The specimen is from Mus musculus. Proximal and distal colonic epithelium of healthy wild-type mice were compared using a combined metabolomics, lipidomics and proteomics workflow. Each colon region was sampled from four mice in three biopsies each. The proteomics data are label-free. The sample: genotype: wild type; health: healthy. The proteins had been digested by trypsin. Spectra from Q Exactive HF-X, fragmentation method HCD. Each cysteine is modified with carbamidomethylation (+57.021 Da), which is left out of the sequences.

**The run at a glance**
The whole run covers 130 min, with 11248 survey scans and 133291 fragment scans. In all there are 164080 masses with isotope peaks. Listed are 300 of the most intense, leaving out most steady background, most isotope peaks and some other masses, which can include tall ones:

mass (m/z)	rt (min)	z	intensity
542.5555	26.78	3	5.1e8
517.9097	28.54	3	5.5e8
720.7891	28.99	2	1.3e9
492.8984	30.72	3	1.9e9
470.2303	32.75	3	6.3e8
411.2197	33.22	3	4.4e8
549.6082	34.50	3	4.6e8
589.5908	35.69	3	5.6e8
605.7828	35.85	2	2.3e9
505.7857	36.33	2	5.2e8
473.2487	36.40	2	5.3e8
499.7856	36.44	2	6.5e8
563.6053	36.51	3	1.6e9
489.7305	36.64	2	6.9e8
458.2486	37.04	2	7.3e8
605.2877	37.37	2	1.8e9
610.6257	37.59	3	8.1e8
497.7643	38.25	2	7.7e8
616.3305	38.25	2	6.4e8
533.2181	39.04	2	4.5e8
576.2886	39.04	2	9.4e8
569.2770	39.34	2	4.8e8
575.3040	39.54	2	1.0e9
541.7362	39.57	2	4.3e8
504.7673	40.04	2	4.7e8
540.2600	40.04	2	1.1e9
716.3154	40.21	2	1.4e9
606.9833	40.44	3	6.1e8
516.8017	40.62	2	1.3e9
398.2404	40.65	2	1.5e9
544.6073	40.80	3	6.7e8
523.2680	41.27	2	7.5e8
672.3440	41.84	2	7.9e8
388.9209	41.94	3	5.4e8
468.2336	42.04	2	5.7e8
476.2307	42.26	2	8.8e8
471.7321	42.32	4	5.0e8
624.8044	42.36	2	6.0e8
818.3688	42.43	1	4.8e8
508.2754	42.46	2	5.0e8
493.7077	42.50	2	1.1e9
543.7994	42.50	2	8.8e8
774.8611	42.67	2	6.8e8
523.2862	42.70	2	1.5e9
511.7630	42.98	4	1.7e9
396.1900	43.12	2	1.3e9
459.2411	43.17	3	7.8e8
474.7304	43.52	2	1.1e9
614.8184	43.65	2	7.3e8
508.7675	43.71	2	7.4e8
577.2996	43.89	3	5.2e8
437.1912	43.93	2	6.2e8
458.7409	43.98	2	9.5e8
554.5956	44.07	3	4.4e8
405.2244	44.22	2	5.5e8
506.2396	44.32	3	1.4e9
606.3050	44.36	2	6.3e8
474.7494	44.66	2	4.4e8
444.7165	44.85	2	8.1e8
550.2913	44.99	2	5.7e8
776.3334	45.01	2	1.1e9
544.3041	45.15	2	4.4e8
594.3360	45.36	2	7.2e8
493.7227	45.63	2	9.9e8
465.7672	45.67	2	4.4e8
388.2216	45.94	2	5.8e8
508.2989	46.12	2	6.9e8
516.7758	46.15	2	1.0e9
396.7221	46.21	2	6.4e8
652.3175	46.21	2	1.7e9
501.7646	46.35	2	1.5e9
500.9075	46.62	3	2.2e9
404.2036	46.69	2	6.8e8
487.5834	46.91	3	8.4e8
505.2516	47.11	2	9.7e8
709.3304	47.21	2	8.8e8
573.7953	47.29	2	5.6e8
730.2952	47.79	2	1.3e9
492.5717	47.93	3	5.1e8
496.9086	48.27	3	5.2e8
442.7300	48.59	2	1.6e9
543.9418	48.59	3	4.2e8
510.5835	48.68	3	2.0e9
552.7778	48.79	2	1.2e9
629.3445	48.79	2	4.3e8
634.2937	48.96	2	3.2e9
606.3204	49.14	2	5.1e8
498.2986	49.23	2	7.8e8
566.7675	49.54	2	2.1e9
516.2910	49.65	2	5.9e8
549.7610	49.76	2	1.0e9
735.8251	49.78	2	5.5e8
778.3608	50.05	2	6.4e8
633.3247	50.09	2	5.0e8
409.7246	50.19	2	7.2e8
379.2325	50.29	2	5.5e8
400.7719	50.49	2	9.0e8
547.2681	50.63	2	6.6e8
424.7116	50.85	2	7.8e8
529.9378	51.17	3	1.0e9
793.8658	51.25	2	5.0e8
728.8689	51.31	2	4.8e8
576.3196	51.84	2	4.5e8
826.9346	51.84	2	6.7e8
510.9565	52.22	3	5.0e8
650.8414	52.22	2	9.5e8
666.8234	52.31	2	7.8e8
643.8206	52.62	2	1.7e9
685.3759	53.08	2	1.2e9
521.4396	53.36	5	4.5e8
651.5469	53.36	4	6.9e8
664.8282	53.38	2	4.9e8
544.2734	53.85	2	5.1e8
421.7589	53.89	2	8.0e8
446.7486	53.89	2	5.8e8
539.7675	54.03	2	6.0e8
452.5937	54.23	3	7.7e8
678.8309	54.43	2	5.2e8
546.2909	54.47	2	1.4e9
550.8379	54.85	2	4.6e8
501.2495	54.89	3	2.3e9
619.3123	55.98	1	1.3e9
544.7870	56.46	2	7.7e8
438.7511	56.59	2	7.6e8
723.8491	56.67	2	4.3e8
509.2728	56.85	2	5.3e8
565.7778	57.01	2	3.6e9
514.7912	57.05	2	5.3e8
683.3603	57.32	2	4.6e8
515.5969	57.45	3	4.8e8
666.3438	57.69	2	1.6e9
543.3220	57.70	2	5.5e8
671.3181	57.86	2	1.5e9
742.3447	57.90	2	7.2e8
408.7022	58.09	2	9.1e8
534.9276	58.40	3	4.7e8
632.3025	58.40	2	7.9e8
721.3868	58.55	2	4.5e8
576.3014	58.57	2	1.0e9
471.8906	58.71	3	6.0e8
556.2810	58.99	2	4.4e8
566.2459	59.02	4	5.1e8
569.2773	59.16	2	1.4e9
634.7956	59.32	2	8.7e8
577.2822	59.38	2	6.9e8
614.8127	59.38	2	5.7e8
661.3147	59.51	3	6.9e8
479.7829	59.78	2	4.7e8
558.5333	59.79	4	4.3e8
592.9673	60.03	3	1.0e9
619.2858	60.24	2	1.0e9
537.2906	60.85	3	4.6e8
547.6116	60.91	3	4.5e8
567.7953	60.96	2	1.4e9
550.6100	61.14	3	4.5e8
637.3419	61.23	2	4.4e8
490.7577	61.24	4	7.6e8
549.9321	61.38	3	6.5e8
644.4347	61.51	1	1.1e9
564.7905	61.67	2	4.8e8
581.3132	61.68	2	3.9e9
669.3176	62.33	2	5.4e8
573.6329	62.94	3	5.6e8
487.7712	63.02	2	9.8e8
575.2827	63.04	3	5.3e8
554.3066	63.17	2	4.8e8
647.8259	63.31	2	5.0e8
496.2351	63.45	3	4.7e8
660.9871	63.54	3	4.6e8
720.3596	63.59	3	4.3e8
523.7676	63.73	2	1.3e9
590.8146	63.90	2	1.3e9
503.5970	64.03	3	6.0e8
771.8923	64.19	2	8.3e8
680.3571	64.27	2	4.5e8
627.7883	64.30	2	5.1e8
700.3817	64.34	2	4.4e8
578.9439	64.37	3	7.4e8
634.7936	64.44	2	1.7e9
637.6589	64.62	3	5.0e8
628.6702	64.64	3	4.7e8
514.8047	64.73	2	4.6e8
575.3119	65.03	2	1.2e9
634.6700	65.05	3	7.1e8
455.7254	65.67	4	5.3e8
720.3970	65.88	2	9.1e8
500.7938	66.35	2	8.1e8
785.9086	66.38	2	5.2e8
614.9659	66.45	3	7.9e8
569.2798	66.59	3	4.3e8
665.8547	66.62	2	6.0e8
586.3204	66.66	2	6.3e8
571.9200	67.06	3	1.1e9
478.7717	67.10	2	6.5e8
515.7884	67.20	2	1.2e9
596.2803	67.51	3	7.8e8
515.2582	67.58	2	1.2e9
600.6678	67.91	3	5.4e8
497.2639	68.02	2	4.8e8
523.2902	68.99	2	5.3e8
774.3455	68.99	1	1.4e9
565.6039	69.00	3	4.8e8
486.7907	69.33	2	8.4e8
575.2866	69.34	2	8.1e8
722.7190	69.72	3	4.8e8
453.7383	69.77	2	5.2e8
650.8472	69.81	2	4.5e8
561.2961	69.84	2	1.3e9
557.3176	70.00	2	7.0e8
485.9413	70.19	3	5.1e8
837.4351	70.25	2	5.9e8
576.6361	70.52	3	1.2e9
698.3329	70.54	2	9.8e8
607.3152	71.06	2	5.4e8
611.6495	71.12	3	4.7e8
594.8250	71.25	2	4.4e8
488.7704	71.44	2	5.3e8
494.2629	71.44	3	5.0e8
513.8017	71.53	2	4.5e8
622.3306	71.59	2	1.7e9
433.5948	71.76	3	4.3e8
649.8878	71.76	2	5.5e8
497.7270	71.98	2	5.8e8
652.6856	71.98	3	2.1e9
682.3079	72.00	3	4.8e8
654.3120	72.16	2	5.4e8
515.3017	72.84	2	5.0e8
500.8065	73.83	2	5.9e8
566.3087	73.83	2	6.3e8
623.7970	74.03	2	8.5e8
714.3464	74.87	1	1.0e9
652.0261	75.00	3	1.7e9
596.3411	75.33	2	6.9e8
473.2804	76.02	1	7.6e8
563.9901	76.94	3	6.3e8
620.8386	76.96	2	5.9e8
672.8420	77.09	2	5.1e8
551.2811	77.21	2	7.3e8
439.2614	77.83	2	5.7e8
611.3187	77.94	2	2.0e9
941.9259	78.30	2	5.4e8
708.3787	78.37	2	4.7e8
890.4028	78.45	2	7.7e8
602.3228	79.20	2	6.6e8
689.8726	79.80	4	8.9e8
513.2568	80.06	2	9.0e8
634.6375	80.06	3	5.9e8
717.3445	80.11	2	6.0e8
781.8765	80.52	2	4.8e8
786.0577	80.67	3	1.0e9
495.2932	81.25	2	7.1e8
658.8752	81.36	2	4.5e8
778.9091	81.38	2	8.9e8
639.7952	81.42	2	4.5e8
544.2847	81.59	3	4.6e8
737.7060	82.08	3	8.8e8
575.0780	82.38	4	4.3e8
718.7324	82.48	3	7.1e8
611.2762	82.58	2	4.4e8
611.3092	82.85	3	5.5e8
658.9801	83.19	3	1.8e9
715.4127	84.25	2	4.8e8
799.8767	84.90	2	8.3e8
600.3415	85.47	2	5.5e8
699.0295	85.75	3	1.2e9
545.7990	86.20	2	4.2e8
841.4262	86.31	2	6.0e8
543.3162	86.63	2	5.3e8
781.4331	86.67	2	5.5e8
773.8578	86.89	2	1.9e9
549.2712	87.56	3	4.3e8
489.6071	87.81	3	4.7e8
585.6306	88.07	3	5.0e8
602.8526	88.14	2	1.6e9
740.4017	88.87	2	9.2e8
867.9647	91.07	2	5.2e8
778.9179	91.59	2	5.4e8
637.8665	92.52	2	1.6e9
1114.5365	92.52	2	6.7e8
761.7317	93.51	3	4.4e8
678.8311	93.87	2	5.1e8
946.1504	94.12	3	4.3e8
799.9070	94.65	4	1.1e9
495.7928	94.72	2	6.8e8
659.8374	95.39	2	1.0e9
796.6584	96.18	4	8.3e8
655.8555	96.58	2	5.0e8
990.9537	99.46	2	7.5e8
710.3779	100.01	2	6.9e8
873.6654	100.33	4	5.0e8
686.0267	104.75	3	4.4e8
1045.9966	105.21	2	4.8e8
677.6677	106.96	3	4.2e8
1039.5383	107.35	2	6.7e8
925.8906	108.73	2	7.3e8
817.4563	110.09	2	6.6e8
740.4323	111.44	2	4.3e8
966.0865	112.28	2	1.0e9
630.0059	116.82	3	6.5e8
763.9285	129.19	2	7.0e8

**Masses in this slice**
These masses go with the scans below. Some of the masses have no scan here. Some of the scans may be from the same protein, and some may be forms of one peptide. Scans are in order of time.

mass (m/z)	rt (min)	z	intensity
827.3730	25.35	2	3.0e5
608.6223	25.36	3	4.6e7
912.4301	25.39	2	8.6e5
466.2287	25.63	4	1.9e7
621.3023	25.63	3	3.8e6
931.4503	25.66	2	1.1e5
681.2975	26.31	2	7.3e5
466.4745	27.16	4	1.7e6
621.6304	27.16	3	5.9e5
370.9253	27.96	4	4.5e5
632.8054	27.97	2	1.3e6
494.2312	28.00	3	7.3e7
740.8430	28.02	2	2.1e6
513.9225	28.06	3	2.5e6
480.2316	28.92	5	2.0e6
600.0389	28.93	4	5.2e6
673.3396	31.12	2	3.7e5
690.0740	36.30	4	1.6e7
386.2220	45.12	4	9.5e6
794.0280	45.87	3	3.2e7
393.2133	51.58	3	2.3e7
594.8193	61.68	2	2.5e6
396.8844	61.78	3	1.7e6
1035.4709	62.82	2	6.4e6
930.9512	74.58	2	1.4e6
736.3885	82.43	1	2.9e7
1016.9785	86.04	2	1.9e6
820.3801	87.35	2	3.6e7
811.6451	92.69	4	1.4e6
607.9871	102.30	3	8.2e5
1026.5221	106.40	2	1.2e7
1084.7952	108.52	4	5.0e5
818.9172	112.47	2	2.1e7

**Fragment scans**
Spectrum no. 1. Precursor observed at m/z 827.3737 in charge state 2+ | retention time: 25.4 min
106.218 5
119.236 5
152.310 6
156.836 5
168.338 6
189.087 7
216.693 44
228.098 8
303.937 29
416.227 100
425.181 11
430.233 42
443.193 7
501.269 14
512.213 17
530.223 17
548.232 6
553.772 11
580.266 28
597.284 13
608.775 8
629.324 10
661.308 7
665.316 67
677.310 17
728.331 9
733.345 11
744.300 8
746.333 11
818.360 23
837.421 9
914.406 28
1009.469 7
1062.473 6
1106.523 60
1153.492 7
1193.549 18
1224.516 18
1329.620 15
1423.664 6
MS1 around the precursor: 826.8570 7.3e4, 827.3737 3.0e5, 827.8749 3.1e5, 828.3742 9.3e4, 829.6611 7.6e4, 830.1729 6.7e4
Possible peptides:
1. STGSGASPGDAHQAPGEK	confident
Protein: Synemin (Synm, Q70IV5)
Labelled peaks: 430.23 [y4], 501.27 [y5], 629.32 [y6], 837.42 [y8], 1009.47 [y10], 1106.52 [y11], 553.77 [y11^2], 1193.55 [y12], 597.28 [y12^2], 661.31 [y14^2], 733.35 [y16^2], 189.09 [b2], 548.23 [b7], 1153.49 [b13], 1224.52 [b14], 228.10 [b3-H2O], 443.19 [b6-H2O], 530.22 [b7-H2O], 818.36 [prec-H2O^2]

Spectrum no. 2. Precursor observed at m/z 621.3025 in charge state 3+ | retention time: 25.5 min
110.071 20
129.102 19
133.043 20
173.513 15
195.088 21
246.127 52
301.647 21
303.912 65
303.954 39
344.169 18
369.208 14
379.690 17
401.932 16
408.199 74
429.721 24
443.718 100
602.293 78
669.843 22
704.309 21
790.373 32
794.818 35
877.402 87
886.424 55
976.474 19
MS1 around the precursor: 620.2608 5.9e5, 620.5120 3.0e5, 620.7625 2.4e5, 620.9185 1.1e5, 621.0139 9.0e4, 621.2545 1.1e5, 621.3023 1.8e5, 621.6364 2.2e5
Possible peptides:
1. GHQGHVAAGAVSSTPSNER	fairly confident
Protein: Synemin (Synm, Q70IV5)
Labelled peaks: 602.29 [y5], 301.65 [y5^2], 790.37 [y7], 877.40 [y8], 976.47 [y9], 195.09 [b2], 344.17 [b7^2], 379.69 [b8^2], 408.20 [b9^2], 886.42 [b10], 443.72 [b10^2], 110.07 [immonium H]

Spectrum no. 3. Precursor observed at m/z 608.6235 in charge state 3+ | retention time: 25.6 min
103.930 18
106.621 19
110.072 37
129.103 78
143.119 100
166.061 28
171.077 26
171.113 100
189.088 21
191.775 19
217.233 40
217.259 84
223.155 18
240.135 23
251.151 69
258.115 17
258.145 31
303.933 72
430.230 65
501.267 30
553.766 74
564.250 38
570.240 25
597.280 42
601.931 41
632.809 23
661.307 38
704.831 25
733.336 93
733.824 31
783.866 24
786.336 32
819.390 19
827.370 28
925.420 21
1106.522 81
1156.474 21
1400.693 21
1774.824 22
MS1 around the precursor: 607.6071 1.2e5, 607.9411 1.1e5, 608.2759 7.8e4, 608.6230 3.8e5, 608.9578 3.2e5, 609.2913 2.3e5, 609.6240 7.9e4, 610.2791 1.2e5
Relative to scan 1, the neutral mass is about 170.12 Da heavier. Shared peaks include that scan's y4, y5, y11, y11^2, y12^2, y14^2 and y16^2.
Possible peptides:
1. VASTGSGASPGDAHQAPGEK	confident
Protein: Synemin (Synm, Q70IV5)
Labelled peaks: 430.23 [y4], 501.27 [y5], 1106.52 [y11], 553.77 [y11^2], 597.28 [y12^2], 661.31 [y14^2], 704.83 [y15^2], 733.34 [y16^2], 783.87 [y17^2], 827.37 [y18^2], 171.11 [b2], 258.15 [b3], 129.10 [y1-H2O], 240.14 [b3-H2O], 143.12 [a2], 171.08 [ST-H2O internal], 189.09 [ST internal], 110.07 [immonium H]

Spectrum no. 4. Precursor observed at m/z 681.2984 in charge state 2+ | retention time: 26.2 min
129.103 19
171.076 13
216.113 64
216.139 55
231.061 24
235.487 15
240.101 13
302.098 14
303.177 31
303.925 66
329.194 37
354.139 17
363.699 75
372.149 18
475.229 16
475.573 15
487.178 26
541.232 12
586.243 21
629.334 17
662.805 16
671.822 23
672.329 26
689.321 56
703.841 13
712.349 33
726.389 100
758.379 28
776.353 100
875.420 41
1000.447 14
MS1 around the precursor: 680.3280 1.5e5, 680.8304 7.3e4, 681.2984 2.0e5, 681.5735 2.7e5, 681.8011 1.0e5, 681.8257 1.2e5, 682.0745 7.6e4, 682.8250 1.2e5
Possible peptides:
1. DDAGQVSPSSDQR	confident
Protein: Synemin (Synm, Q70IV5)
Labelled peaks: 303.18 [y2], 689.32 [y6], 776.35 [y7], 875.42 [y8], 231.06 [b2], 302.10 [b3], 487.18 [b5], 586.24 [b6], 372.15 [DAGQ internal]

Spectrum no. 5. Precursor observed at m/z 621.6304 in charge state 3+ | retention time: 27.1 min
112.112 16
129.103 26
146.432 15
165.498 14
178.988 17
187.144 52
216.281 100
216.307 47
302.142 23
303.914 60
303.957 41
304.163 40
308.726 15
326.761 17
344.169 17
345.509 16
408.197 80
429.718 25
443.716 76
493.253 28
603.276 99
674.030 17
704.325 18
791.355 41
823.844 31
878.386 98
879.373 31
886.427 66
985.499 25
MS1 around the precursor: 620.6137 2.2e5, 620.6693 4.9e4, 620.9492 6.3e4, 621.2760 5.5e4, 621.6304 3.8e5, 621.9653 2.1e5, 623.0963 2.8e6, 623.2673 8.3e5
Relative to scan 2, this peptide measures about 0.98 Da heavier. Shared peaks include scan 2's b7^2, b9^2, b10 and b10^2. Shifted by that mass, divided by the ion's charge: that scan's y5 to 603.28, y5^2 to 302.14, y7 to 791.36, y8 to 878.39.
Possible peptides:
1. GHQGHVAAGAVSSTPSN(deam)ER	fairly confident
Protein: Synemin (Synm, Q70IV5)
Labelled peaks: 304.16 [y2], 603.28 [y5], 302.14 [y5^2], 704.33 [y6], 791.36 [y7], 878.39 [y8], 344.17 [b7^2], 408.20 [b9^2], 886.43 [b10], 443.72 [b10^2], 985.50 [b11], 493.25 [b11^2]

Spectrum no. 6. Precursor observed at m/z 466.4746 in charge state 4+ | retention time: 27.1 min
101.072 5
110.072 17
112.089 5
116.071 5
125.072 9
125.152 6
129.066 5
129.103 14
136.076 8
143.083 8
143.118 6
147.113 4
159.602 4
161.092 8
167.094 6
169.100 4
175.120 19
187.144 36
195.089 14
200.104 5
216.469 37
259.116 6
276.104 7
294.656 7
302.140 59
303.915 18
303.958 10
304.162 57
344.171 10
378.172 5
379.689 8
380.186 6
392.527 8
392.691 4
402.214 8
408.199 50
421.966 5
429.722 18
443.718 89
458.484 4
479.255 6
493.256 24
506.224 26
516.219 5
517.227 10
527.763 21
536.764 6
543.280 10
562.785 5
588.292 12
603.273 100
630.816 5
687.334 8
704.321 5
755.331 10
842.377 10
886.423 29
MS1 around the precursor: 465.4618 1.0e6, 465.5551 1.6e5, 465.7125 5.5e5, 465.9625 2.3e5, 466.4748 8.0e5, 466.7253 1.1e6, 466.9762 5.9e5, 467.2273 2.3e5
Same neutral mass as scan 5, in a different charge state and at about the same time. Shared peaks include that scan's b9^2, b10, b10^2, b11^2, y2, y5, y5^2 and y6.
Possible peptides:
1. GHQGHVAAGAVSSTPSN(deam)ER	confident
Protein: Synemin (Synm, Q70IV5)
Labelled peaks: 175.12 [y1], 304.16 [y2], 506.22 [y4], 603.27 [y5], 302.14 [y5^2], 704.32 [y6], 195.09 [b2], 517.23 [b5], 259.12 [b5^2], 687.33 [b7], 344.17 [b7^2], 379.69 [b8^2], 408.20 [b9^2], 886.42 [b10], 443.72 [b10^2], 493.26 [b11^2], 536.76 [b12^2], 630.82 [b14^2], 527.76 [b12-H2O^2], 167.09 [a2], 129.07 [AG internal], 143.08 [AA internal], 200.10 [AAG internal], 101.07 [immonium Q], 110.07 [immonium H]

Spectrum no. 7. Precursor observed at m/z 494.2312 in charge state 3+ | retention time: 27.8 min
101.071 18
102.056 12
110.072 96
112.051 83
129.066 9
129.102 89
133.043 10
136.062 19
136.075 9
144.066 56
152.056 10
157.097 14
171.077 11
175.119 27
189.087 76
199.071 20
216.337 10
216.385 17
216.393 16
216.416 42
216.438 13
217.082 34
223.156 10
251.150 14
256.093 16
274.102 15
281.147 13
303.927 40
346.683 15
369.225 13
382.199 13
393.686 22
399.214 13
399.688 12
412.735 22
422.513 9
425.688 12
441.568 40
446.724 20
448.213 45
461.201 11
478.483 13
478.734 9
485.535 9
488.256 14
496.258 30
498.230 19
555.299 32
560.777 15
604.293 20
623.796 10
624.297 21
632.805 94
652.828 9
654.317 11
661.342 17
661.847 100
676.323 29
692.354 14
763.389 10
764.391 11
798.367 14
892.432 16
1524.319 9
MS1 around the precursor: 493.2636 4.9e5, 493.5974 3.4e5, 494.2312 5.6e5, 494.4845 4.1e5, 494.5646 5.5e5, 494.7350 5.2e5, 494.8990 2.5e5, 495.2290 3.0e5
Possible peptides:
1. DTGSEVEAHGVSHR	confident
Protein: Synemin (Synm, Q70IV5)
Labelled peaks: 175.12 [y1], 399.21 [y3], 555.30 [y5], 692.35 [y6], 346.68 [y6^2], 763.39 [y7], 382.20 [y7^2], 892.43 [y8], 446.72 [y8^2], 496.26 [y9^2], 560.78 [y10^2], 604.29 [y11^2], 632.81 [y12^2], 217.08 [b2], 274.10 [b3], 623.80 [y12-H2O^2], 624.30 [y12-NH3^2], 199.07 [b2-H2O], 256.09 [b3-H2O], 189.09 [a2], 102.06 [immonium E], 110.07 [immonium H]

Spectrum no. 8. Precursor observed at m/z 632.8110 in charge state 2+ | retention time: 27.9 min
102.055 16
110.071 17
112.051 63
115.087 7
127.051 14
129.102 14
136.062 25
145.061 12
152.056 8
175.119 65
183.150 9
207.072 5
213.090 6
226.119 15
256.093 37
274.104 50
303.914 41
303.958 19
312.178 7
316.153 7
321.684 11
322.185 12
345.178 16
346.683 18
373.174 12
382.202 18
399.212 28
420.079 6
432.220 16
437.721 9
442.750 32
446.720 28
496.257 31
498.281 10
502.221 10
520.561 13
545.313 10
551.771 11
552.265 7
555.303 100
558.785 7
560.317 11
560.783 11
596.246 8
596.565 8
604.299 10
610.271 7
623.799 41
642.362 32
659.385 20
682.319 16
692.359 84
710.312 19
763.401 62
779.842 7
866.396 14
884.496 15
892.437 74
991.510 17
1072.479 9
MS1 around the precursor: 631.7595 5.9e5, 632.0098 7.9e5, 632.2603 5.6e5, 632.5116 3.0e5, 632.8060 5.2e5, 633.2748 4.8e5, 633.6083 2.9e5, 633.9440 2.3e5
Compared with scan 7, this peptide measures about 216.06 Da lighter. The two peak together, so the shorter may have broken off the longer in the ion source. The peaks in common include that scan's y6^2, y7, y7^2, y8, y8^2, y9^2, y10^2 and y11^2.
Possible peptides:
1. GSEVEAHGVSHR	fairly confident
Protein: Synemin (Synm, Q70IV5)
Labelled peaks: 175.12 [y1], 312.18 [y2], 399.21 [y3], 498.28 [y4], 555.30 [y5], 692.36 [y6], 346.68 [y6^2], 763.40 [y7], 382.20 [y7^2], 892.44 [y8], 446.72 [y8^2], 991.51 [y9], 496.26 [y9^2], 560.78 [y10^2], 604.30 [y11^2], 145.06 [b2], 274.10 [b3], 373.17 [b4], 502.22 [b5], 710.31 [b7], 866.40 [b9], 437.72 [y8-H2O^2], 551.77 [y10-H2O^2], 552.27 [y10-NH3^2], 127.05 [b2-H2O], 256.09 [b3-H2O], 1072.48 [b11-H2O], 345.18 [a4], 682.32 [a7], 623.80 [prec-H2O^2], 316.15 [SEV internal], 102.06 [immonium E], 110.07 [immonium H]

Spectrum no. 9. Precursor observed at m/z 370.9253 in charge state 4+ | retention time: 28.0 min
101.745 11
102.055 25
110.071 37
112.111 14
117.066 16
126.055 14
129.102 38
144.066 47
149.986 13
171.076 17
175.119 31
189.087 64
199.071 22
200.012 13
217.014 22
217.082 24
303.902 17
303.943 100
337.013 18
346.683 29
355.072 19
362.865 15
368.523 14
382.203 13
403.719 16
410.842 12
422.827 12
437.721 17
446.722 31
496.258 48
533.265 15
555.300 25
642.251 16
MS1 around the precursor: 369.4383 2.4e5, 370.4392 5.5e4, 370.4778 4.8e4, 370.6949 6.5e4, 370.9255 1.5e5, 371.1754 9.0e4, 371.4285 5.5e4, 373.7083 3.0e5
Same neutral mass as scan 7, at another charge and at about the same time. Recurring here: scan 7's b2, y1, y5, y6^2, y7^2, y8^2 and y9^2.
Possible peptides:
1. DTGSEVEAHGVSHR	confident
Protein: Synemin (Synm, Q70IV5)
Labelled peaks: 175.12 [y1], 555.30 [y5], 346.68 [y6^2], 382.20 [y7^2], 446.72 [y8^2], 496.26 [y9^2], 217.08 [b2], 437.72 [y8-H2O^2], 199.07 [b2-H2O], 189.09 [a2], 102.06 [immonium E], 110.07 [immonium H]

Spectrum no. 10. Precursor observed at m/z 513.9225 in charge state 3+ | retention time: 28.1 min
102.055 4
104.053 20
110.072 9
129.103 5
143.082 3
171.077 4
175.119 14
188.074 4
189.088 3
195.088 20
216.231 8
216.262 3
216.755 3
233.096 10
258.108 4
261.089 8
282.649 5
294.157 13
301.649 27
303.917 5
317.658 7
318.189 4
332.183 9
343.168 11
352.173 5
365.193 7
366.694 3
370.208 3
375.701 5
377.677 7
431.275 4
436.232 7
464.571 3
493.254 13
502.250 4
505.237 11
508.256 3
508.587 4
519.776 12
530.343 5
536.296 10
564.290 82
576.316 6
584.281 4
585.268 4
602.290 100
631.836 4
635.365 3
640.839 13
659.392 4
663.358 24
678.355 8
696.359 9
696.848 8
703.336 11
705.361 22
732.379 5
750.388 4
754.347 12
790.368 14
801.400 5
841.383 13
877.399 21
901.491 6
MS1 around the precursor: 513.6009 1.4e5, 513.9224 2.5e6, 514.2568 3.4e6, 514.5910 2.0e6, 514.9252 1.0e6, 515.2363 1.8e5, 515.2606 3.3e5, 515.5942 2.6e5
Against scan 2, the neutral mass is about 322.14 Da lighter. The peaks in common include scan 2's b2, y5, y5^2, y7 and y8. Moved by the same mass, divided by the ion's charge: that scan's b10 to 564.29 (b7 here), b10^2 to 282.65 (b7^2 here).
Possible peptides:
1. GHVAAGAVSSTPSNER	confident
Protein: Synemin (Synm, Q70IV5)
Labelled peaks: 175.12 [y1], 505.24 [y4], 602.29 [y5], 301.65 [y5^2], 703.34 [y6], 352.17 [y6^2], 790.37 [y7], 877.40 [y8], 195.09 [b2], 294.16 [b3], 365.19 [b4], 436.23 [b5], 493.25 [b6], 564.29 [b7], 282.65 [b7^2], 663.36 [b8], 332.18 [b8^2], 750.39 [b9], 375.70 [b9^2], 584.28 [y5-H2O], 585.27 [y5-NH3], 343.17 [y6-H2O^2], 732.38 [b9-H2O], 366.69 [b9-H2O^2], 536.30 [a7], 635.37 [a8], 143.08 [AA internal], 171.08 [ST-H2O internal], 189.09 [ST internal], 102.06 [immonium E], 110.07 [immonium H]

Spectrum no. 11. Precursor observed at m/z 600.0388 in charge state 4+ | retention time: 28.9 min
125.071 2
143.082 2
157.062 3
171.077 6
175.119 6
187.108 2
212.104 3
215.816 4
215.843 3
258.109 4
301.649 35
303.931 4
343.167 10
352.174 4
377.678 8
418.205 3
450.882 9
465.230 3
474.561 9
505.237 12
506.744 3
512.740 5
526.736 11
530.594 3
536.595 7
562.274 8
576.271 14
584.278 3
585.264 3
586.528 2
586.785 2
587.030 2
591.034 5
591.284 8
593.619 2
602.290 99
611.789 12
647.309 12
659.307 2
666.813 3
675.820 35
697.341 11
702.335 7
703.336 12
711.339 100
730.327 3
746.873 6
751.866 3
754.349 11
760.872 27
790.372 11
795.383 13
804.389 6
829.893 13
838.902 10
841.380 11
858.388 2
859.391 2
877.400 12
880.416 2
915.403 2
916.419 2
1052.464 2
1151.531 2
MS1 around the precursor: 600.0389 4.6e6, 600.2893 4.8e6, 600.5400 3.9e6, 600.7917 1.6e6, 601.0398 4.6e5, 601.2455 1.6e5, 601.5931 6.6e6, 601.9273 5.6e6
Compared with scan 2, the neutral mass is about 535.24 Da heavier. Shared peaks include scan 2's y5, y5^2, y7 and y8. Shifted by that mass, divided by the ion's charge: that scan's b2 to 730.33 (b6 here), b7^2 to 611.79 (b11^2 here), b8^2 to 647.31 (b12^2 here), b9^2 to 675.82 (b13^2 here), b10^2 to 711.34 (b14^2 here).
Possible peptides:
1. ESYRGHQGHVAAGAVSSTPSNER	confident
Protein: Synemin (Synm, Q70IV5)
Labelled peaks: 175.12 [y1], 418.21 [y3], 505.24 [y4], 602.29 [y5], 301.65 [y5^2], 703.34 [y6], 352.17 [y6^2], 790.37 [y7], 877.40 [y8], 730.33 [b6], 858.39 [b7], 915.40 [b8], 1052.46 [b9], 526.74 [b9^2], 1151.53 [b10], 576.27 [b10^2], 611.79 [b11^2], 647.31 [b12^2], 675.82 [b13^2], 450.88 [b13^3], 711.34 [b14^2], 474.56 [b14^3], 760.87 [b15^2], 804.39 [b16^2], 536.60 [b16^3], 584.28 [y5-H2O], 585.26 [y5-NH3], 343.17 [y6-H2O^2], 859.39 [y8-H2O], 666.81 [b13-H2O^2], 702.34 [b14-H2O^2], 751.87 [b15-H2O^2], 795.38 [b16-H2O^2], 838.90 [b17-H2O^2], 143.08 [AA internal], 187.11 [VS internal]

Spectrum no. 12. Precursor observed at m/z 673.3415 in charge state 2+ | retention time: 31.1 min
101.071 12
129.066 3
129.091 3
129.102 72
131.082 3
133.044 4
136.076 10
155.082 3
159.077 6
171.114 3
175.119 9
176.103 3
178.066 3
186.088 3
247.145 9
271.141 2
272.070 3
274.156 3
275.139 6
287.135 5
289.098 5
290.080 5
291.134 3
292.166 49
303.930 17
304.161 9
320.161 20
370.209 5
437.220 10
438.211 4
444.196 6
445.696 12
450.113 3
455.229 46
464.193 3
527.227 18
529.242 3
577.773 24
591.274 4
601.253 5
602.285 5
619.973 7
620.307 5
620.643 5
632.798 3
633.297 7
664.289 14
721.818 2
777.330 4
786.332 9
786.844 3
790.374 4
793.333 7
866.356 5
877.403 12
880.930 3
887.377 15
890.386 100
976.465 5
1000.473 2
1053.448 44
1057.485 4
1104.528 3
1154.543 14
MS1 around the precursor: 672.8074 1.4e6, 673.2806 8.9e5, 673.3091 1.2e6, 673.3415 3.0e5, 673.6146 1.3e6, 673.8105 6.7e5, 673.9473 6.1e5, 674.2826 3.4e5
Against scan 10, this peptide measures about 194.08 Da lighter. Recurring here: that scan's y1, y5, y7 and y8. Shifted by that mass: that scan's b4 to 171.11 (b2 here), b7 to 370.21 (b5 here).
Possible peptides:
1. VAAGAVSSTPSNER	leaning
Protein: Synemin (Synm, Q70IV5), if the peptide is right
Labelled peaks: 175.12 [y1], 304.16 [y2], 602.29 [y5], 790.37 [y7], 877.40 [y8], 976.47 [y9], 1104.53 [y11], 171.11 [b2], 370.21 [b5], 287.14 [y2-NH3], 1154.54 [b13-NH3]

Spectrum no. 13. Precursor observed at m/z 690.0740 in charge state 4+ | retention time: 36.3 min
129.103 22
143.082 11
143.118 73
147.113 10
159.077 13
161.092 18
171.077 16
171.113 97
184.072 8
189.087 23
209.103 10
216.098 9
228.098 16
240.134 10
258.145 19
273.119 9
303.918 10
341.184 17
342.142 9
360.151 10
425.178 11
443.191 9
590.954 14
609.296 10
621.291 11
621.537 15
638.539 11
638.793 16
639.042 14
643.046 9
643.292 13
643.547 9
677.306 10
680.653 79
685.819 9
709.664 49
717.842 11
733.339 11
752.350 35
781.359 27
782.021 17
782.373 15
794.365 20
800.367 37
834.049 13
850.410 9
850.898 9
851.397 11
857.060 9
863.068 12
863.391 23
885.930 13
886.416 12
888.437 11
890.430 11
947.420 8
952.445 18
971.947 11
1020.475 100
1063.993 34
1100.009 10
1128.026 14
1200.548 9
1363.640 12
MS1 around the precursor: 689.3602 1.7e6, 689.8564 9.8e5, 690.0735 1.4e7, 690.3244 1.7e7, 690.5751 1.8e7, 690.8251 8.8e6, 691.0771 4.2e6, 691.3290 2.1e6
Relative to scan 3, the neutral mass is about 933.42 Da heavier. Recurring here: scan 3's b2 and b3. Moved by the same mass, divided by the ion's charge: that scan's y4 to 1363.64 (y13 here), y11^2 to 1020.48 (y20^2 here), y12^2 to 1063.99 (y21^2 here), y14^2 to 1128.03 (y23^2 here).
Possible peptides:
1. VASTGSGASPGDAHQAPGEKGTEQAGFDK	confident
Protein: Synemin (Synm, Q70IV5)
Labelled peaks: 147.11 [y1], 794.37 [y7], 952.45 [y9], 1363.64 [y13], 717.84 [y14^2], 850.41 [y16^2], 885.93 [y17^2], 590.95 [y17^3], 971.95 [y19^2], 1020.48 [y20^2], 680.65 [y20^3], 1063.99 [y21^2], 709.66 [y21^3], 733.34 [y22^3], 1128.03 [y23^2], 752.35 [y23^3], 781.36 [y24^3], 800.37 [y25^3], 834.05 [y26^3], 863.07 [y27^3], 171.11 [b2], 258.15 [b3], 129.10 [y1-H2O], 240.13 [b3-H2O], 341.18 [b4-H2O], 143.12 [a2], 685.82 [prec-NH3^4], 159.08 [AS internal], 161.09 [ST-CO internal], 171.08 [ST-H2O internal], 189.09 [ST internal], 209.10 [AH internal], 216.10 [SGA internal], 273.12 [GSGA internal]

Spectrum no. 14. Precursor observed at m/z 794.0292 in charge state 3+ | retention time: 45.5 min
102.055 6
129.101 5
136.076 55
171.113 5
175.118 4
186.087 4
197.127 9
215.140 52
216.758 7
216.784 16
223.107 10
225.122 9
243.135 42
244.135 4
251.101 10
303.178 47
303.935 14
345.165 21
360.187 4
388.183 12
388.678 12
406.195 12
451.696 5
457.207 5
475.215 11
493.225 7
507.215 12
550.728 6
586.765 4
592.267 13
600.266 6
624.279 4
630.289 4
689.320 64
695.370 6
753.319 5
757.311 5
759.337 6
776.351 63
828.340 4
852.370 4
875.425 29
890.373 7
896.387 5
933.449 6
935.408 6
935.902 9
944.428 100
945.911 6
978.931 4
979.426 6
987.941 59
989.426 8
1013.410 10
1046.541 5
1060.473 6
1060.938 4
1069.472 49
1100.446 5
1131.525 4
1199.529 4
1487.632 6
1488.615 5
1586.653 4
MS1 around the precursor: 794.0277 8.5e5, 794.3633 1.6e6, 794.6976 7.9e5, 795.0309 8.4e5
Relative to scan 4, the neutral mass is about 1018.48 Da heavier. The peaks in common include that scan's y2, y6, y7 and y8.
Possible peptides:
1. ELYSPSGERDDAGQVSPSSDQR	confident
Protein: Synemin (Synm, Q70IV5)
Labelled peaks: 175.12 [y1], 303.18 [y2], 592.27 [y5], 689.32 [y6], 345.17 [y6^2], 776.35 [y7], 388.68 [y7^2], 875.43 [y8], 1131.53 [y11], 759.34 [y14^2], 852.37 [y16^2], 944.43 [y18^2], 987.94 [y19^2], 1069.47 [y20^2], 243.14 [b2], 406.20 [b3], 493.23 [b4], 753.32 [b14^2], 935.41 [y18-H2O^2], 935.90 [y18-NH3^2], 978.93 [y19-H2O^2], 979.43 [y19-NH3^2], 1060.47 [y20-H2O^2], 1060.94 [y20-NH3^2], 225.12 [b2-H2O], 388.18 [b3-H2O], 475.22 [b4-H2O], 1487.63 [b14-H2O], 1488.62 [b14-NH3], 102.06 [a1], 215.14 [a2], 186.09 [GQ internal], 223.11 [YS-CO internal], 251.10 [YS internal], 136.08 [immonium Y]

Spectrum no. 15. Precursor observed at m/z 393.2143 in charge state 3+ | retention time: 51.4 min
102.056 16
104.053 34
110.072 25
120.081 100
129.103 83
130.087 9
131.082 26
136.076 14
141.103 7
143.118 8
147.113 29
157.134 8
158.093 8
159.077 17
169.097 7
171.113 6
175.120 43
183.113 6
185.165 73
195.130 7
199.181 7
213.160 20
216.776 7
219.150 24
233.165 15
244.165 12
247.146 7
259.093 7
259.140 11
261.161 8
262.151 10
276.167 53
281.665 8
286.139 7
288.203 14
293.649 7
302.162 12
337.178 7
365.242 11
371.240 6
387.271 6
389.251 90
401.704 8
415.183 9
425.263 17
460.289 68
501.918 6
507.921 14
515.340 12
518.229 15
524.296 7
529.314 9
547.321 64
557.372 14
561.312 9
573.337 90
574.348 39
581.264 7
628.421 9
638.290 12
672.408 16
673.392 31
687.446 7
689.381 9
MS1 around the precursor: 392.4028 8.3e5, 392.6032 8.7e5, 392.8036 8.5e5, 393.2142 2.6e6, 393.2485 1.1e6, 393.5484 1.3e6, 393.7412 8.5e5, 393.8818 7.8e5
Possible peptides:
1. MKEELSALTR	confident
Protein: Synemin (Synm, Q70IV5)
Labelled peaks: 175.12 [y1], 276.17 [y2], 389.25 [y3], 195.13 [y3^2], 460.29 [y4], 547.32 [y5], 518.23 [b4], 158.09 [y1-NH3], 259.14 [y2-NH3], 371.24 [y3-H2O], 529.31 [y5-H2O], 102.06 [immonium E], 104.05 [immonium M]

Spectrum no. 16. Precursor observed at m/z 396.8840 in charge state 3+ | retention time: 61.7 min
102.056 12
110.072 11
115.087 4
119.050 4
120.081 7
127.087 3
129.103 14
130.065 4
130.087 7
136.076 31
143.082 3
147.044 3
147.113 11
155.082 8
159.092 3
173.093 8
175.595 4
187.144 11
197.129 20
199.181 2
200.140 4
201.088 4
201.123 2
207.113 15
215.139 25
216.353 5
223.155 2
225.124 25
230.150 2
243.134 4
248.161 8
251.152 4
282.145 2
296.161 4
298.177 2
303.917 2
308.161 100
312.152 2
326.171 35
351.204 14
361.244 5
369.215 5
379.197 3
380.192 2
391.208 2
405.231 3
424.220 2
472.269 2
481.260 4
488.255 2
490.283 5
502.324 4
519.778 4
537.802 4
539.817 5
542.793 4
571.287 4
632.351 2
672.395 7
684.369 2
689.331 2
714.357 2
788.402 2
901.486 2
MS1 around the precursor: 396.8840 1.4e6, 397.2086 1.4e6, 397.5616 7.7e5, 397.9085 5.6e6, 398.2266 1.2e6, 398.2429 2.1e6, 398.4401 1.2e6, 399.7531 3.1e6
Possible peptides:
1. NLRWEELTK	fairly confident
Protein: Synemin (Synm, Q70IV5)
Labelled peaks: 147.11 [y1], 248.16 [y2], 361.24 [y3], 490.28 [y4], 481.26 [y7^2], 537.80 [y8^2], 129.10 [y1-H2O], 130.09 [y1-NH3], 230.15 [y2-H2O], 200.14 [a2], 391.21 [prec-NH3^3], 102.06 [immonium E], 159.09 [immonium W]

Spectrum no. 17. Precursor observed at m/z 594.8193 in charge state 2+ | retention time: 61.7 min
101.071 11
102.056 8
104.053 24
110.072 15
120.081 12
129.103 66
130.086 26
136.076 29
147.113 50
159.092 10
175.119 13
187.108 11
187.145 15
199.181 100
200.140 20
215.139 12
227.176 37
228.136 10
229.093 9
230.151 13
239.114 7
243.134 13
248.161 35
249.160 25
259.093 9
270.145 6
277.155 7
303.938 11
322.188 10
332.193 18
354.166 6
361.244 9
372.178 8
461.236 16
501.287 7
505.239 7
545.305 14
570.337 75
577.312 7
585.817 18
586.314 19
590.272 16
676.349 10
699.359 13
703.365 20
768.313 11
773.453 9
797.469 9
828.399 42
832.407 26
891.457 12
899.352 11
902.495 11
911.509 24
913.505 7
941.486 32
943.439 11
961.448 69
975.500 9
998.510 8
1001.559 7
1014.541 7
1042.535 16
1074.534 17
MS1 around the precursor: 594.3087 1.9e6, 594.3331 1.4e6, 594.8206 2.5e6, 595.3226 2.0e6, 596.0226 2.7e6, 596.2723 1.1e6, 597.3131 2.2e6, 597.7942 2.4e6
The same neutral mass as scan 16, in a different charge state and at about the same time. The peaks in common include that scan's y1, y2 and y3.
Possible peptides:
1. NLRWEELTK	fairly confident
Protein: Synemin (Synm, Q70IV5)
Labelled peaks: 147.11 [y1], 248.16 [y2], 361.24 [y3], 228.14 [b2], 699.36 [b5], 828.40 [b6], 941.49 [b7], 1042.54 [b8], 129.10 [y1-H2O], 130.09 [y1-NH3], 230.15 [y2-H2O], 200.14 [a2], 1014.54 [a8], 585.82 [prec-H2O^2], 586.31 [prec-NH3^2], 354.17 [EEL-H2O internal], 372.18 [EEL internal], 102.06 [immonium E], 159.09 [immonium W]

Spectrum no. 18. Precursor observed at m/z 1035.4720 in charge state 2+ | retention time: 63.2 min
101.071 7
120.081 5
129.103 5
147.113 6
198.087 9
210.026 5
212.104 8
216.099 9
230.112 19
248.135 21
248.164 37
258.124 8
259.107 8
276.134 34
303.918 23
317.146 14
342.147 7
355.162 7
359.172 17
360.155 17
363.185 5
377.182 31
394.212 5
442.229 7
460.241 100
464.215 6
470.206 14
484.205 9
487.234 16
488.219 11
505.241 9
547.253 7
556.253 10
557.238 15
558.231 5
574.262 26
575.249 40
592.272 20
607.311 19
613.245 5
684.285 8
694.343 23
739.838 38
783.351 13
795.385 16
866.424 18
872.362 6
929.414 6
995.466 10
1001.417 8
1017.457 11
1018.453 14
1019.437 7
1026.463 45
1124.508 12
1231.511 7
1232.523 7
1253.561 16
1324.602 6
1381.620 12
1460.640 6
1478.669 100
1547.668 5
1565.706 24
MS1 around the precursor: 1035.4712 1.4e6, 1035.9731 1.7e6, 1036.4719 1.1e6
Possible peptides:
1. QFTQSPGAEEEATSFPDTK	confident
Protein: Synemin (Synm, Q70IV5)
Labelled peaks: 147.11 [y1], 248.16 [y2], 363.19 [y3], 460.24 [y4], 607.31 [y5], 694.34 [y6], 795.39 [y7], 866.42 [y8], 995.47 [y9], 1124.51 [y10], 1253.56 [y11], 1324.60 [y12], 1381.62 [y13], 1478.67 [y14], 739.84 [y14^2], 1565.71 [y15], 783.35 [y15^2], 276.13 [b2], 377.18 [b3], 505.24 [b4], 592.27 [b5], 129.10 [y1-H2O], 442.23 [y4-H2O], 1460.64 [y14-H2O], 1547.67 [y15-H2O], 258.12 [b2-H2O], 259.11 [b2-NH3], 359.17 [b3-H2O], 360.16 [b3-NH3], 487.23 [b4-H2O], 488.22 [b4-NH3], 574.26 [b5-H2O], 575.25 [b5-NH3], 929.41 [b9-NH3], 101.07 [a1], 248.14 [a2], 1026.46 [prec-H2O^2], 198.09 [QS-H2O internal], 212.10 [TQ-H2O internal], 216.10 [QS internal], 230.11 [TQ internal], 317.15 [TQS internal], 355.16 [PGAE internal], 464.22 [FTQS internal], 484.21 [PGAEE internal], 613.25 [PGAEEE internal], 120.08 [immonium F]

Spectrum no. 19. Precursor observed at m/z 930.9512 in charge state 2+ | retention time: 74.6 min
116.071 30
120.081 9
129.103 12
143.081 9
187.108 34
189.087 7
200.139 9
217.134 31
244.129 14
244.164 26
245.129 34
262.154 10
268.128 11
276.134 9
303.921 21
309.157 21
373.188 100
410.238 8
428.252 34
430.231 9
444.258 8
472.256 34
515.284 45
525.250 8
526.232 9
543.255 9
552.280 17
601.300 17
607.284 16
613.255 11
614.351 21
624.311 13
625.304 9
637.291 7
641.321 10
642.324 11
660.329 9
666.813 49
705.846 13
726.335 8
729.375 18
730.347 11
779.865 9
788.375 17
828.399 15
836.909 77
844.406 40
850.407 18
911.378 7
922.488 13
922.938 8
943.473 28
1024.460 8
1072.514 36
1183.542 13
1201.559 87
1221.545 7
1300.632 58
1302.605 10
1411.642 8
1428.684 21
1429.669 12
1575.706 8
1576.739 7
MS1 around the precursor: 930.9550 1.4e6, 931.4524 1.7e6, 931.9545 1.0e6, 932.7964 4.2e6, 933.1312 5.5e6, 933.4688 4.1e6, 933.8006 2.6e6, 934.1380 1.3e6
Possible peptides:
1. STPFQVEEVDDVSPSPK	confident
Protein: Synemin (Synm, Q70IV5)
Labelled peaks: 244.16 [y2], 428.25 [y4], 515.28 [y5], 614.35 [y6], 729.38 [y7], 844.41 [y8], 943.47 [y9], 1072.51 [y10], 1201.56 [y11], 1300.63 [y12], 1428.68 [y13], 788.38 [y14^2], 836.91 [y15^2], 189.09 [b2], 660.33 [b6], 129.10 [y1-H2O], 410.24 [y4-H2O], 1183.54 [y11-H2O], 1411.64 [y13-NH3], 705.85 [y13-H2O^2], 779.87 [y14-NH3^2], 828.40 [y15-NH3^2], 268.13 [b3-H2O], 543.26 [b5-H2O], 642.32 [b6-H2O], 187.11 [VS internal], 217.13 [PF-CO internal], 245.13 [PF internal], 276.13 [FQ internal], 373.19 [PFQ internal], 472.26 [PFQV internal], 601.30 [PFQVE internal], 120.08 [immonium F]

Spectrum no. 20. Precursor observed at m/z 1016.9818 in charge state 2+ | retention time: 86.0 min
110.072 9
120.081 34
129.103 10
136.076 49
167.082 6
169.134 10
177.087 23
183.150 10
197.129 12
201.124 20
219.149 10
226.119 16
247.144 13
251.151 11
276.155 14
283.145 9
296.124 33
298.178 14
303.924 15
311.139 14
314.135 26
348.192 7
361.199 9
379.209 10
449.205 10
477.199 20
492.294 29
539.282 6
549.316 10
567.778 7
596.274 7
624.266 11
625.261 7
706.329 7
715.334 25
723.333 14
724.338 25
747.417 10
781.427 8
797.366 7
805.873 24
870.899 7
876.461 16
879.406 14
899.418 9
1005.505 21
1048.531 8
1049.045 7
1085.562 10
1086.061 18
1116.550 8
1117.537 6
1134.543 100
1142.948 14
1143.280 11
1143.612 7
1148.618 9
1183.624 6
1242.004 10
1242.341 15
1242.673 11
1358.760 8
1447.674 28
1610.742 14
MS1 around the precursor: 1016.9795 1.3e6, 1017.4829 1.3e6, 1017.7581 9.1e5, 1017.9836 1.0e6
Possible peptides:
1. HIQIGPTEEEPSEYFVTG	confident
Protein: Synemin (Synm, Q70IV5)
Labelled peaks: 177.09 [y2], 276.16 [y3], 715.33 [y6], 899.42 [y8], 251.15 [b2], 379.21 [b3], 492.29 [b4], 549.32 [b5], 747.42 [b7], 876.46 [b8], 1005.51 [b9], 1134.54 [b10], 567.78 [b10^2], 1447.67 [b13], 724.34 [b13^2], 1610.74 [b14], 805.87 [b14^2], 879.41 [b15^2], 361.20 [b3-H2O], 797.37 [b14-NH3^2], 870.90 [b15-NH3^2], 201.12 [VT internal], 219.15 [FV-CO internal], 247.14 [FV internal], 283.15 [YF-CO internal], 296.12 [EPS-H2O internal], 311.14 [YF internal], 314.14 [EPS internal], 348.19 [FVT internal], 477.20 [PSEY internal], 624.27 [PSEYF internal], 723.33 [PSEYFV internal], 110.07 [immonium H], 120.08 [immonium F], 136.08 [immonium Y]

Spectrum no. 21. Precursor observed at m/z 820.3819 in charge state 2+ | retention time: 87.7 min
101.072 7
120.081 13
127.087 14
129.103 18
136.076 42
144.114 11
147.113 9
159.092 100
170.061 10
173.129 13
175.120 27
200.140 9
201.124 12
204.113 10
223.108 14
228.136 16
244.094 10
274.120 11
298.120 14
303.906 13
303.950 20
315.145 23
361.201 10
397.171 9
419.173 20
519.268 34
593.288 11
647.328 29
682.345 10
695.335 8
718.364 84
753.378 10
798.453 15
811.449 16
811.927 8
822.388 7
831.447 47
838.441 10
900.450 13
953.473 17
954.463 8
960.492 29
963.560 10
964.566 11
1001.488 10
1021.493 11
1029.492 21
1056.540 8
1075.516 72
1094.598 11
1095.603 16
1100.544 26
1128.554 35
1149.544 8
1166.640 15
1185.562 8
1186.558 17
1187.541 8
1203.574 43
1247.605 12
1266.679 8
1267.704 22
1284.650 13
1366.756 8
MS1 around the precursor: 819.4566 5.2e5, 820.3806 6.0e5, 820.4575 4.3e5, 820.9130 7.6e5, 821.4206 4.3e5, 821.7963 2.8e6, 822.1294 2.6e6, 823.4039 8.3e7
Possible peptides:
1. YSWQDEIAQGTWR	confident
Protein: Synemin (Synm, Q70IV5)
Labelled peaks: 175.12 [y1], 361.20 [y2], 519.27 [y4], 647.33 [y5], 718.36 [y6], 831.45 [y7], 960.49 [y8], 1075.52 [y9], 1203.57 [y10], 695.34 [y11^2], 1185.56 [y10-H2O], 1186.56 [y10-NH3], 593.29 [y10-H2O^2], 419.17 [b3-H2O], 223.11 [a2], 244.09 [QD internal], 274.12 [SW internal], 315.15 [WQ internal], 101.07 [immonium Q], 136.08 [immonium Y], 159.09 [immonium W]
Likely interfering peptide: LNEGVVEFASYGDLK (2+, m/z 820.92): 147.11 [y1], 228.14 [b2], 682.35 [y6], 753.38 [y7], 900.45 [y8], 1029.49 [y9], 1128.55 [y10], 1284.65 [y12]

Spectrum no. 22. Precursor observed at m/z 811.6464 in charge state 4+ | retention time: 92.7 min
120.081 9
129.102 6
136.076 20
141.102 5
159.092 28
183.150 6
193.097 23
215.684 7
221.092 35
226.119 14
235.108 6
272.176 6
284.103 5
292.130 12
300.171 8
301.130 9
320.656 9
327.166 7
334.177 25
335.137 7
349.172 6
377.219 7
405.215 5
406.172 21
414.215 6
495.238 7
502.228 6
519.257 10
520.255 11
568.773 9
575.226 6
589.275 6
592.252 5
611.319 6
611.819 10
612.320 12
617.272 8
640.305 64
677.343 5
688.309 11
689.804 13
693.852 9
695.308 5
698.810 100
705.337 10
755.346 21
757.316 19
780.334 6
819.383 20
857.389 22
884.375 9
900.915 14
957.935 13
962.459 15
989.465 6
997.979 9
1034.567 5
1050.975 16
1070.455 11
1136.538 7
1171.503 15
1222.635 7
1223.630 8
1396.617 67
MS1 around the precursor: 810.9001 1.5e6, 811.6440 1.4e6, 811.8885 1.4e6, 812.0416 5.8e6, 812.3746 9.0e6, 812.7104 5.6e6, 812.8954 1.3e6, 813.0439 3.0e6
Possible peptides:
1. EGFREEIQFIAPIPDKVGWGEEDSEHTK	tentative
Protein: Synemin (Synm, Q70IV5), if the peptide is right
Labelled peaks: 857.39 [y15^2], 962.46 [y17^2], 997.98 [y18^2], 989.47 [b8], 495.24 [b8^2], 1136.54 [b9], 568.77 [b9^2], 129.10 [y1-H2O], 120.08 [immonium F], 159.09 [immonium W]
Likely interfering peptide: GYIWNYGAIPQTWEDPGHSDK (3+, m/z 812.04): 221.09 [b2], 334.18 [b3], 349.17 [y3], 520.26 [b4], 640.31 [y6], 884.38 [y8], 1070.46 [y9], 1171.50 [y10], 1396.62 [y12]

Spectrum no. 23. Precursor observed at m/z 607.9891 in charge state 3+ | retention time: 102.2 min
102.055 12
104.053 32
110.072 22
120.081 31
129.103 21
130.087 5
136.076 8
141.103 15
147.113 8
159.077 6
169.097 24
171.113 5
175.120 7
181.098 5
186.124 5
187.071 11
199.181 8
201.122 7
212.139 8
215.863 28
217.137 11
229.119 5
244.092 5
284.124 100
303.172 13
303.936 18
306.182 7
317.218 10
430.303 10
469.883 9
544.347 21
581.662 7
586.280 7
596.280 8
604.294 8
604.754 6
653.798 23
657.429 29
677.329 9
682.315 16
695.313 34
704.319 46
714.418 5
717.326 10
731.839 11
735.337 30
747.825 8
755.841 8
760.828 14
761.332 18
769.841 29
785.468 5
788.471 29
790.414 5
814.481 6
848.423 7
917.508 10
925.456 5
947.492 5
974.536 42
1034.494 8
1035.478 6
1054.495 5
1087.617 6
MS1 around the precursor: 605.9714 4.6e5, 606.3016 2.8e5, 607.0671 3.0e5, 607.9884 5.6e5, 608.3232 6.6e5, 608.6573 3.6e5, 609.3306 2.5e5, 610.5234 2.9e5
Possible peptides:
1. GKSTETMIGEMINLGLK	confident
Protein: Synemin (Synm, Q70IV5)
Labelled peaks: 147.11 [y1], 317.22 [y3], 430.30 [y4], 544.35 [y5], 657.43 [y6], 788.47 [y7], 917.51 [y8], 974.54 [y9], 1087.62 [y10], 186.12 [b2], 604.29 [b6], 735.34 [b7], 848.42 [b8], 1034.49 [b10], 129.10 [y1-H2O], 130.09 [y1-NH3], 169.10 [b2-NH3], 586.28 [b6-H2O], 717.33 [b7-H2O], 102.06 [immonium E], 104.05 [immonium M]

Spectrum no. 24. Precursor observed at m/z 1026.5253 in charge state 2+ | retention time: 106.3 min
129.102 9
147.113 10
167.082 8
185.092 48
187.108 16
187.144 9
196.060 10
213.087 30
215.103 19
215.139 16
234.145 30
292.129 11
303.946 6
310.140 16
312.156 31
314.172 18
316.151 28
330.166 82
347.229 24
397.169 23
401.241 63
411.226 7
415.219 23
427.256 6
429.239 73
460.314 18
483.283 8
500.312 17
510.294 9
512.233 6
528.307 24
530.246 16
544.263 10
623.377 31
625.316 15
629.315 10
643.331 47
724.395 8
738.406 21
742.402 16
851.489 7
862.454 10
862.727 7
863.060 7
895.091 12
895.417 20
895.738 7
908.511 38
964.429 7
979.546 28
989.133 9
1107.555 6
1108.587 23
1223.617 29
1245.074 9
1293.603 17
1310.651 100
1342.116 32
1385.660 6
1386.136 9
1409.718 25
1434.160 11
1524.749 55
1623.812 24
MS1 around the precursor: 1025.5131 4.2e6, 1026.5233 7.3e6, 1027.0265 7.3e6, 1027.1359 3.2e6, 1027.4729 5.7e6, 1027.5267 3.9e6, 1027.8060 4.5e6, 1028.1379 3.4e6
Possible peptides:
1. LTDVVDVSDEAGLDYLLSK	confident
Protein: Synemin (Synm, Q70IV5)
Labelled peaks: 147.11 [y1], 234.15 [y2], 347.23 [y3], 460.31 [y4], 623.38 [y5], 738.41 [y6], 851.49 [y7], 908.51 [y8], 979.55 [y9], 1108.59 [y10], 1223.62 [y11], 1310.65 [y12], 1409.72 [y13], 1524.75 [y14], 1623.81 [y15], 215.14 [b2], 330.17 [b3], 429.24 [b4], 528.31 [b5], 643.33 [b6], 742.40 [b7], 129.10 [y1-H2O], 312.16 [b3-H2O], 411.23 [b4-H2O], 510.29 [b5-H2O], 625.32 [b6-H2O], 724.40 [b7-H2O], 187.14 [a2], 401.24 [a4], 500.31 [a5], 187.11 [VS internal], 215.10 [DV internal], 314.17 [DVV internal], 316.15 [TDV internal], 415.22 [TDVV internal]

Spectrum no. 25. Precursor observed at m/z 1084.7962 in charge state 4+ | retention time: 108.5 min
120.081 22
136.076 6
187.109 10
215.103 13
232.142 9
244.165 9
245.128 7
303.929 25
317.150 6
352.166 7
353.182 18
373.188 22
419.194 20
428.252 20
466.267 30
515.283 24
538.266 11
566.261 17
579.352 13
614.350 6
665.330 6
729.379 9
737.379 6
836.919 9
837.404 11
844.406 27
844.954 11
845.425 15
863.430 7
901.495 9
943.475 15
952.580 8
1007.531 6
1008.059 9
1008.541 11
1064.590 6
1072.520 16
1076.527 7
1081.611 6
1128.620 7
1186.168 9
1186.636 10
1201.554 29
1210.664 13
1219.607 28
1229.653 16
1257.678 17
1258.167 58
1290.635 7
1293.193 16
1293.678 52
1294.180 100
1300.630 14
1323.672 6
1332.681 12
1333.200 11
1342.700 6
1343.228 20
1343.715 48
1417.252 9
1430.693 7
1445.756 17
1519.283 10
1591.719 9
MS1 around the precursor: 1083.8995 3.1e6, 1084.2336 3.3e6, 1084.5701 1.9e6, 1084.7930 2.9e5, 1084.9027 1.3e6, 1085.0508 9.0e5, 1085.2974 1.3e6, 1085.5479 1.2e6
Relative to scan 19, this peptide measures about 2475.27 Da heavier. Recurring here: that scan's y6, y7, y8, y9, y10, y11, y12 and y15^2.
Possible peptides:
1. AKVVNVEIVEEPMSYIGGGKIDFSTPFQVEEVDDVSPSPK	fairly confident
Protein: Synemin (Synm, Q70IV5)
Labelled peaks: 244.17 [y2], 428.25 [y4], 515.28 [y5], 614.35 [y6], 729.38 [y7], 844.41 [y8], 943.48 [y9], 1072.52 [y10], 1201.55 [y11], 1300.63 [y12], 836.92 [y15^2], 952.58 [b9], 1081.61 [b10], 1210.66 [b11], 1332.68 [b25^2], 1064.59 [b10-NH3], 1229.65 [b23-H2O^2], 1323.67 [b25-H2O^2], 1445.76 [b27-H2O^2], 373.19 [PFQ internal], 120.08 [immonium F], 136.08 [immonium Y]

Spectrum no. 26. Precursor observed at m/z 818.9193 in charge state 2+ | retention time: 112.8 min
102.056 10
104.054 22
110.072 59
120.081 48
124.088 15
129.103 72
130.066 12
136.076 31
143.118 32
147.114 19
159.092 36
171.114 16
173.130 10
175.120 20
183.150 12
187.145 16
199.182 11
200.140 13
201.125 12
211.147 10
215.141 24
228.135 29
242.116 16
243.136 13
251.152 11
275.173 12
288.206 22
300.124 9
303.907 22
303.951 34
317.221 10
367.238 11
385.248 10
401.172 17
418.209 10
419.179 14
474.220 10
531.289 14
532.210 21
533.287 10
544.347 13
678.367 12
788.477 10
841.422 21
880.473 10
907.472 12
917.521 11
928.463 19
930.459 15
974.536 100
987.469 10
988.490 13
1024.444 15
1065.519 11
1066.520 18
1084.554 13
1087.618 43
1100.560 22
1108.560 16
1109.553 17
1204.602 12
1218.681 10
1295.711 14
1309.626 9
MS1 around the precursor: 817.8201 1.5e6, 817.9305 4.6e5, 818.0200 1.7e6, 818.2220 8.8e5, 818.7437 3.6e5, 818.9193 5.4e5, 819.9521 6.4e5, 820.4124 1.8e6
Relative to scan 23, this peptide measures about 185.12 Da lighter. The peaks in common include scan 23's y1, y3, y5, y7, y8, y9 and y10. Moved by the same mass: scan 23's b6 to 419.18 (b4 here).
Possible peptides:
1. STETMIGEMINLGLK	confident
Protein: Synemin (Synm, Q70IV5)
Labelled peaks: 147.11 [y1], 317.22 [y3], 544.35 [y5], 788.48 [y7], 917.52 [y8], 974.54 [y9], 1087.62 [y10], 1218.68 [y11], 419.18 [b4], 129.10 [y1-H2O], 300.12 [b3-H2O], 401.17 [b4-H2O], 532.21 [b5-H2O], 102.06 [immonium E], 104.05 [immonium M]
Likely interfering peptide: LHNVFNDFLMLSNTQFIENR (3+, m/z 818.08): 175.12 [y1], 251.15 [b2], 418.21 [y3], 531.29 [y4], 678.37 [y5], 907.47 [y7], 987.47 [b8], 1100.56 [b9]

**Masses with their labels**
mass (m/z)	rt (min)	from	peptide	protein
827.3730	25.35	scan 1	STGSGASPGDAHQAPGEK	Synm
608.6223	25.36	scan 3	VASTGSGASPGDAHQAPGEK	Synm
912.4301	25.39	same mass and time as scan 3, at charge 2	VASTGSGASPGDAHQAPGEK	Synm
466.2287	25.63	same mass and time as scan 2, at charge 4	GHQGHVAAGAVSSTPSNER	Synm
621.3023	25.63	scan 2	GHQGHVAAGAVSSTPSNER	Synm
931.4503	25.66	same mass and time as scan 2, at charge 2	GHQGHVAAGAVSSTPSNER	Synm
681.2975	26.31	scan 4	DDAGQVSPSSDQR	Synm
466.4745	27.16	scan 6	GHQGHVAAGAVSSTPSN(deam)ER	Synm
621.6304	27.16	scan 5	GHQGHVAAGAVSSTPSN(deam)ER	Synm
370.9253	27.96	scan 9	DTGSEVEAHGVSHR	Synm
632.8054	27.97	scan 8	GSEVEAHGVSHR	Synm
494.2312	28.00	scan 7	DTGSEVEAHGVSHR	Synm
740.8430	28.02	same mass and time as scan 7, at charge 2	DTGSEVEAHGVSHR	Synm
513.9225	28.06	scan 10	GHVAAGAVSSTPSNER	Synm
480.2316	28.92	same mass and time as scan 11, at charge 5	ESYRGHQGHVAAGAVSSTPSNER	Synm
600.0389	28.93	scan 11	ESYRGHQGHVAAGAVSSTPSNER	Synm
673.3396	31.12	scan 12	VAAGAVSSTPSNER (uncertain)	Synm, if the peptide is right
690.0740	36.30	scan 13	VASTGSGASPGDAHQAPGEKGTEQAGFDK	Synm
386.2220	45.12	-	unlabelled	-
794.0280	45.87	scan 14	ELYSPSGERDDAGQVSPSSDQR	Synm
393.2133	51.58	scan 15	MKEELSALTR	Synm
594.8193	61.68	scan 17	NLRWEELTK	Synm
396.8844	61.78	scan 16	NLRWEELTK	Synm
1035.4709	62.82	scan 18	QFTQSPGAEEEATSFPDTK	Synm
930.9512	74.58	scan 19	STPFQVEEVDDVSPSPK	Synm
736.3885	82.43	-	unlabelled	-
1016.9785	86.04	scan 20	HIQIGPTEEEPSEYFVTG	Synm
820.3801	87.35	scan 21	YSWQDEIAQGTWR	Synm
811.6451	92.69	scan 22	EGFREEIQFIAPIPDKVGWGEEDSEHTK (uncertain)	Synm, if the peptide is right
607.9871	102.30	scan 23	GKSTETMIGEMINLGLK	Synm
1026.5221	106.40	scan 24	LTDVVDVSDEAGLDYLLSK	Synm
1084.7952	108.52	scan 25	AKVVNVEIVEEPMSYIGGGKIDFSTPFQVEEVDDVSPSPK	Synm
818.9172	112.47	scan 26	STETMIGEMINLGLK	Synm

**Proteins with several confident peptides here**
- Scans 1, 2, 3, 4, 5, 6, 7, 8, 9, 10, 11, 13, 14, 15, 16, 17, 18, 19, 20, 21, 23, 24, 25 and 26: 20 peptides of Synemin (Synm, Q70IV5). These scans cover residues 471-493, 537-545, 651-669, 694-712, 721-737, 743-782, 864-876, 964-973, 1072-1093, 1393-1410, 1468-1481 and 1494-1522 of its 1561 residues. Scans 12 and 22 may belong here too.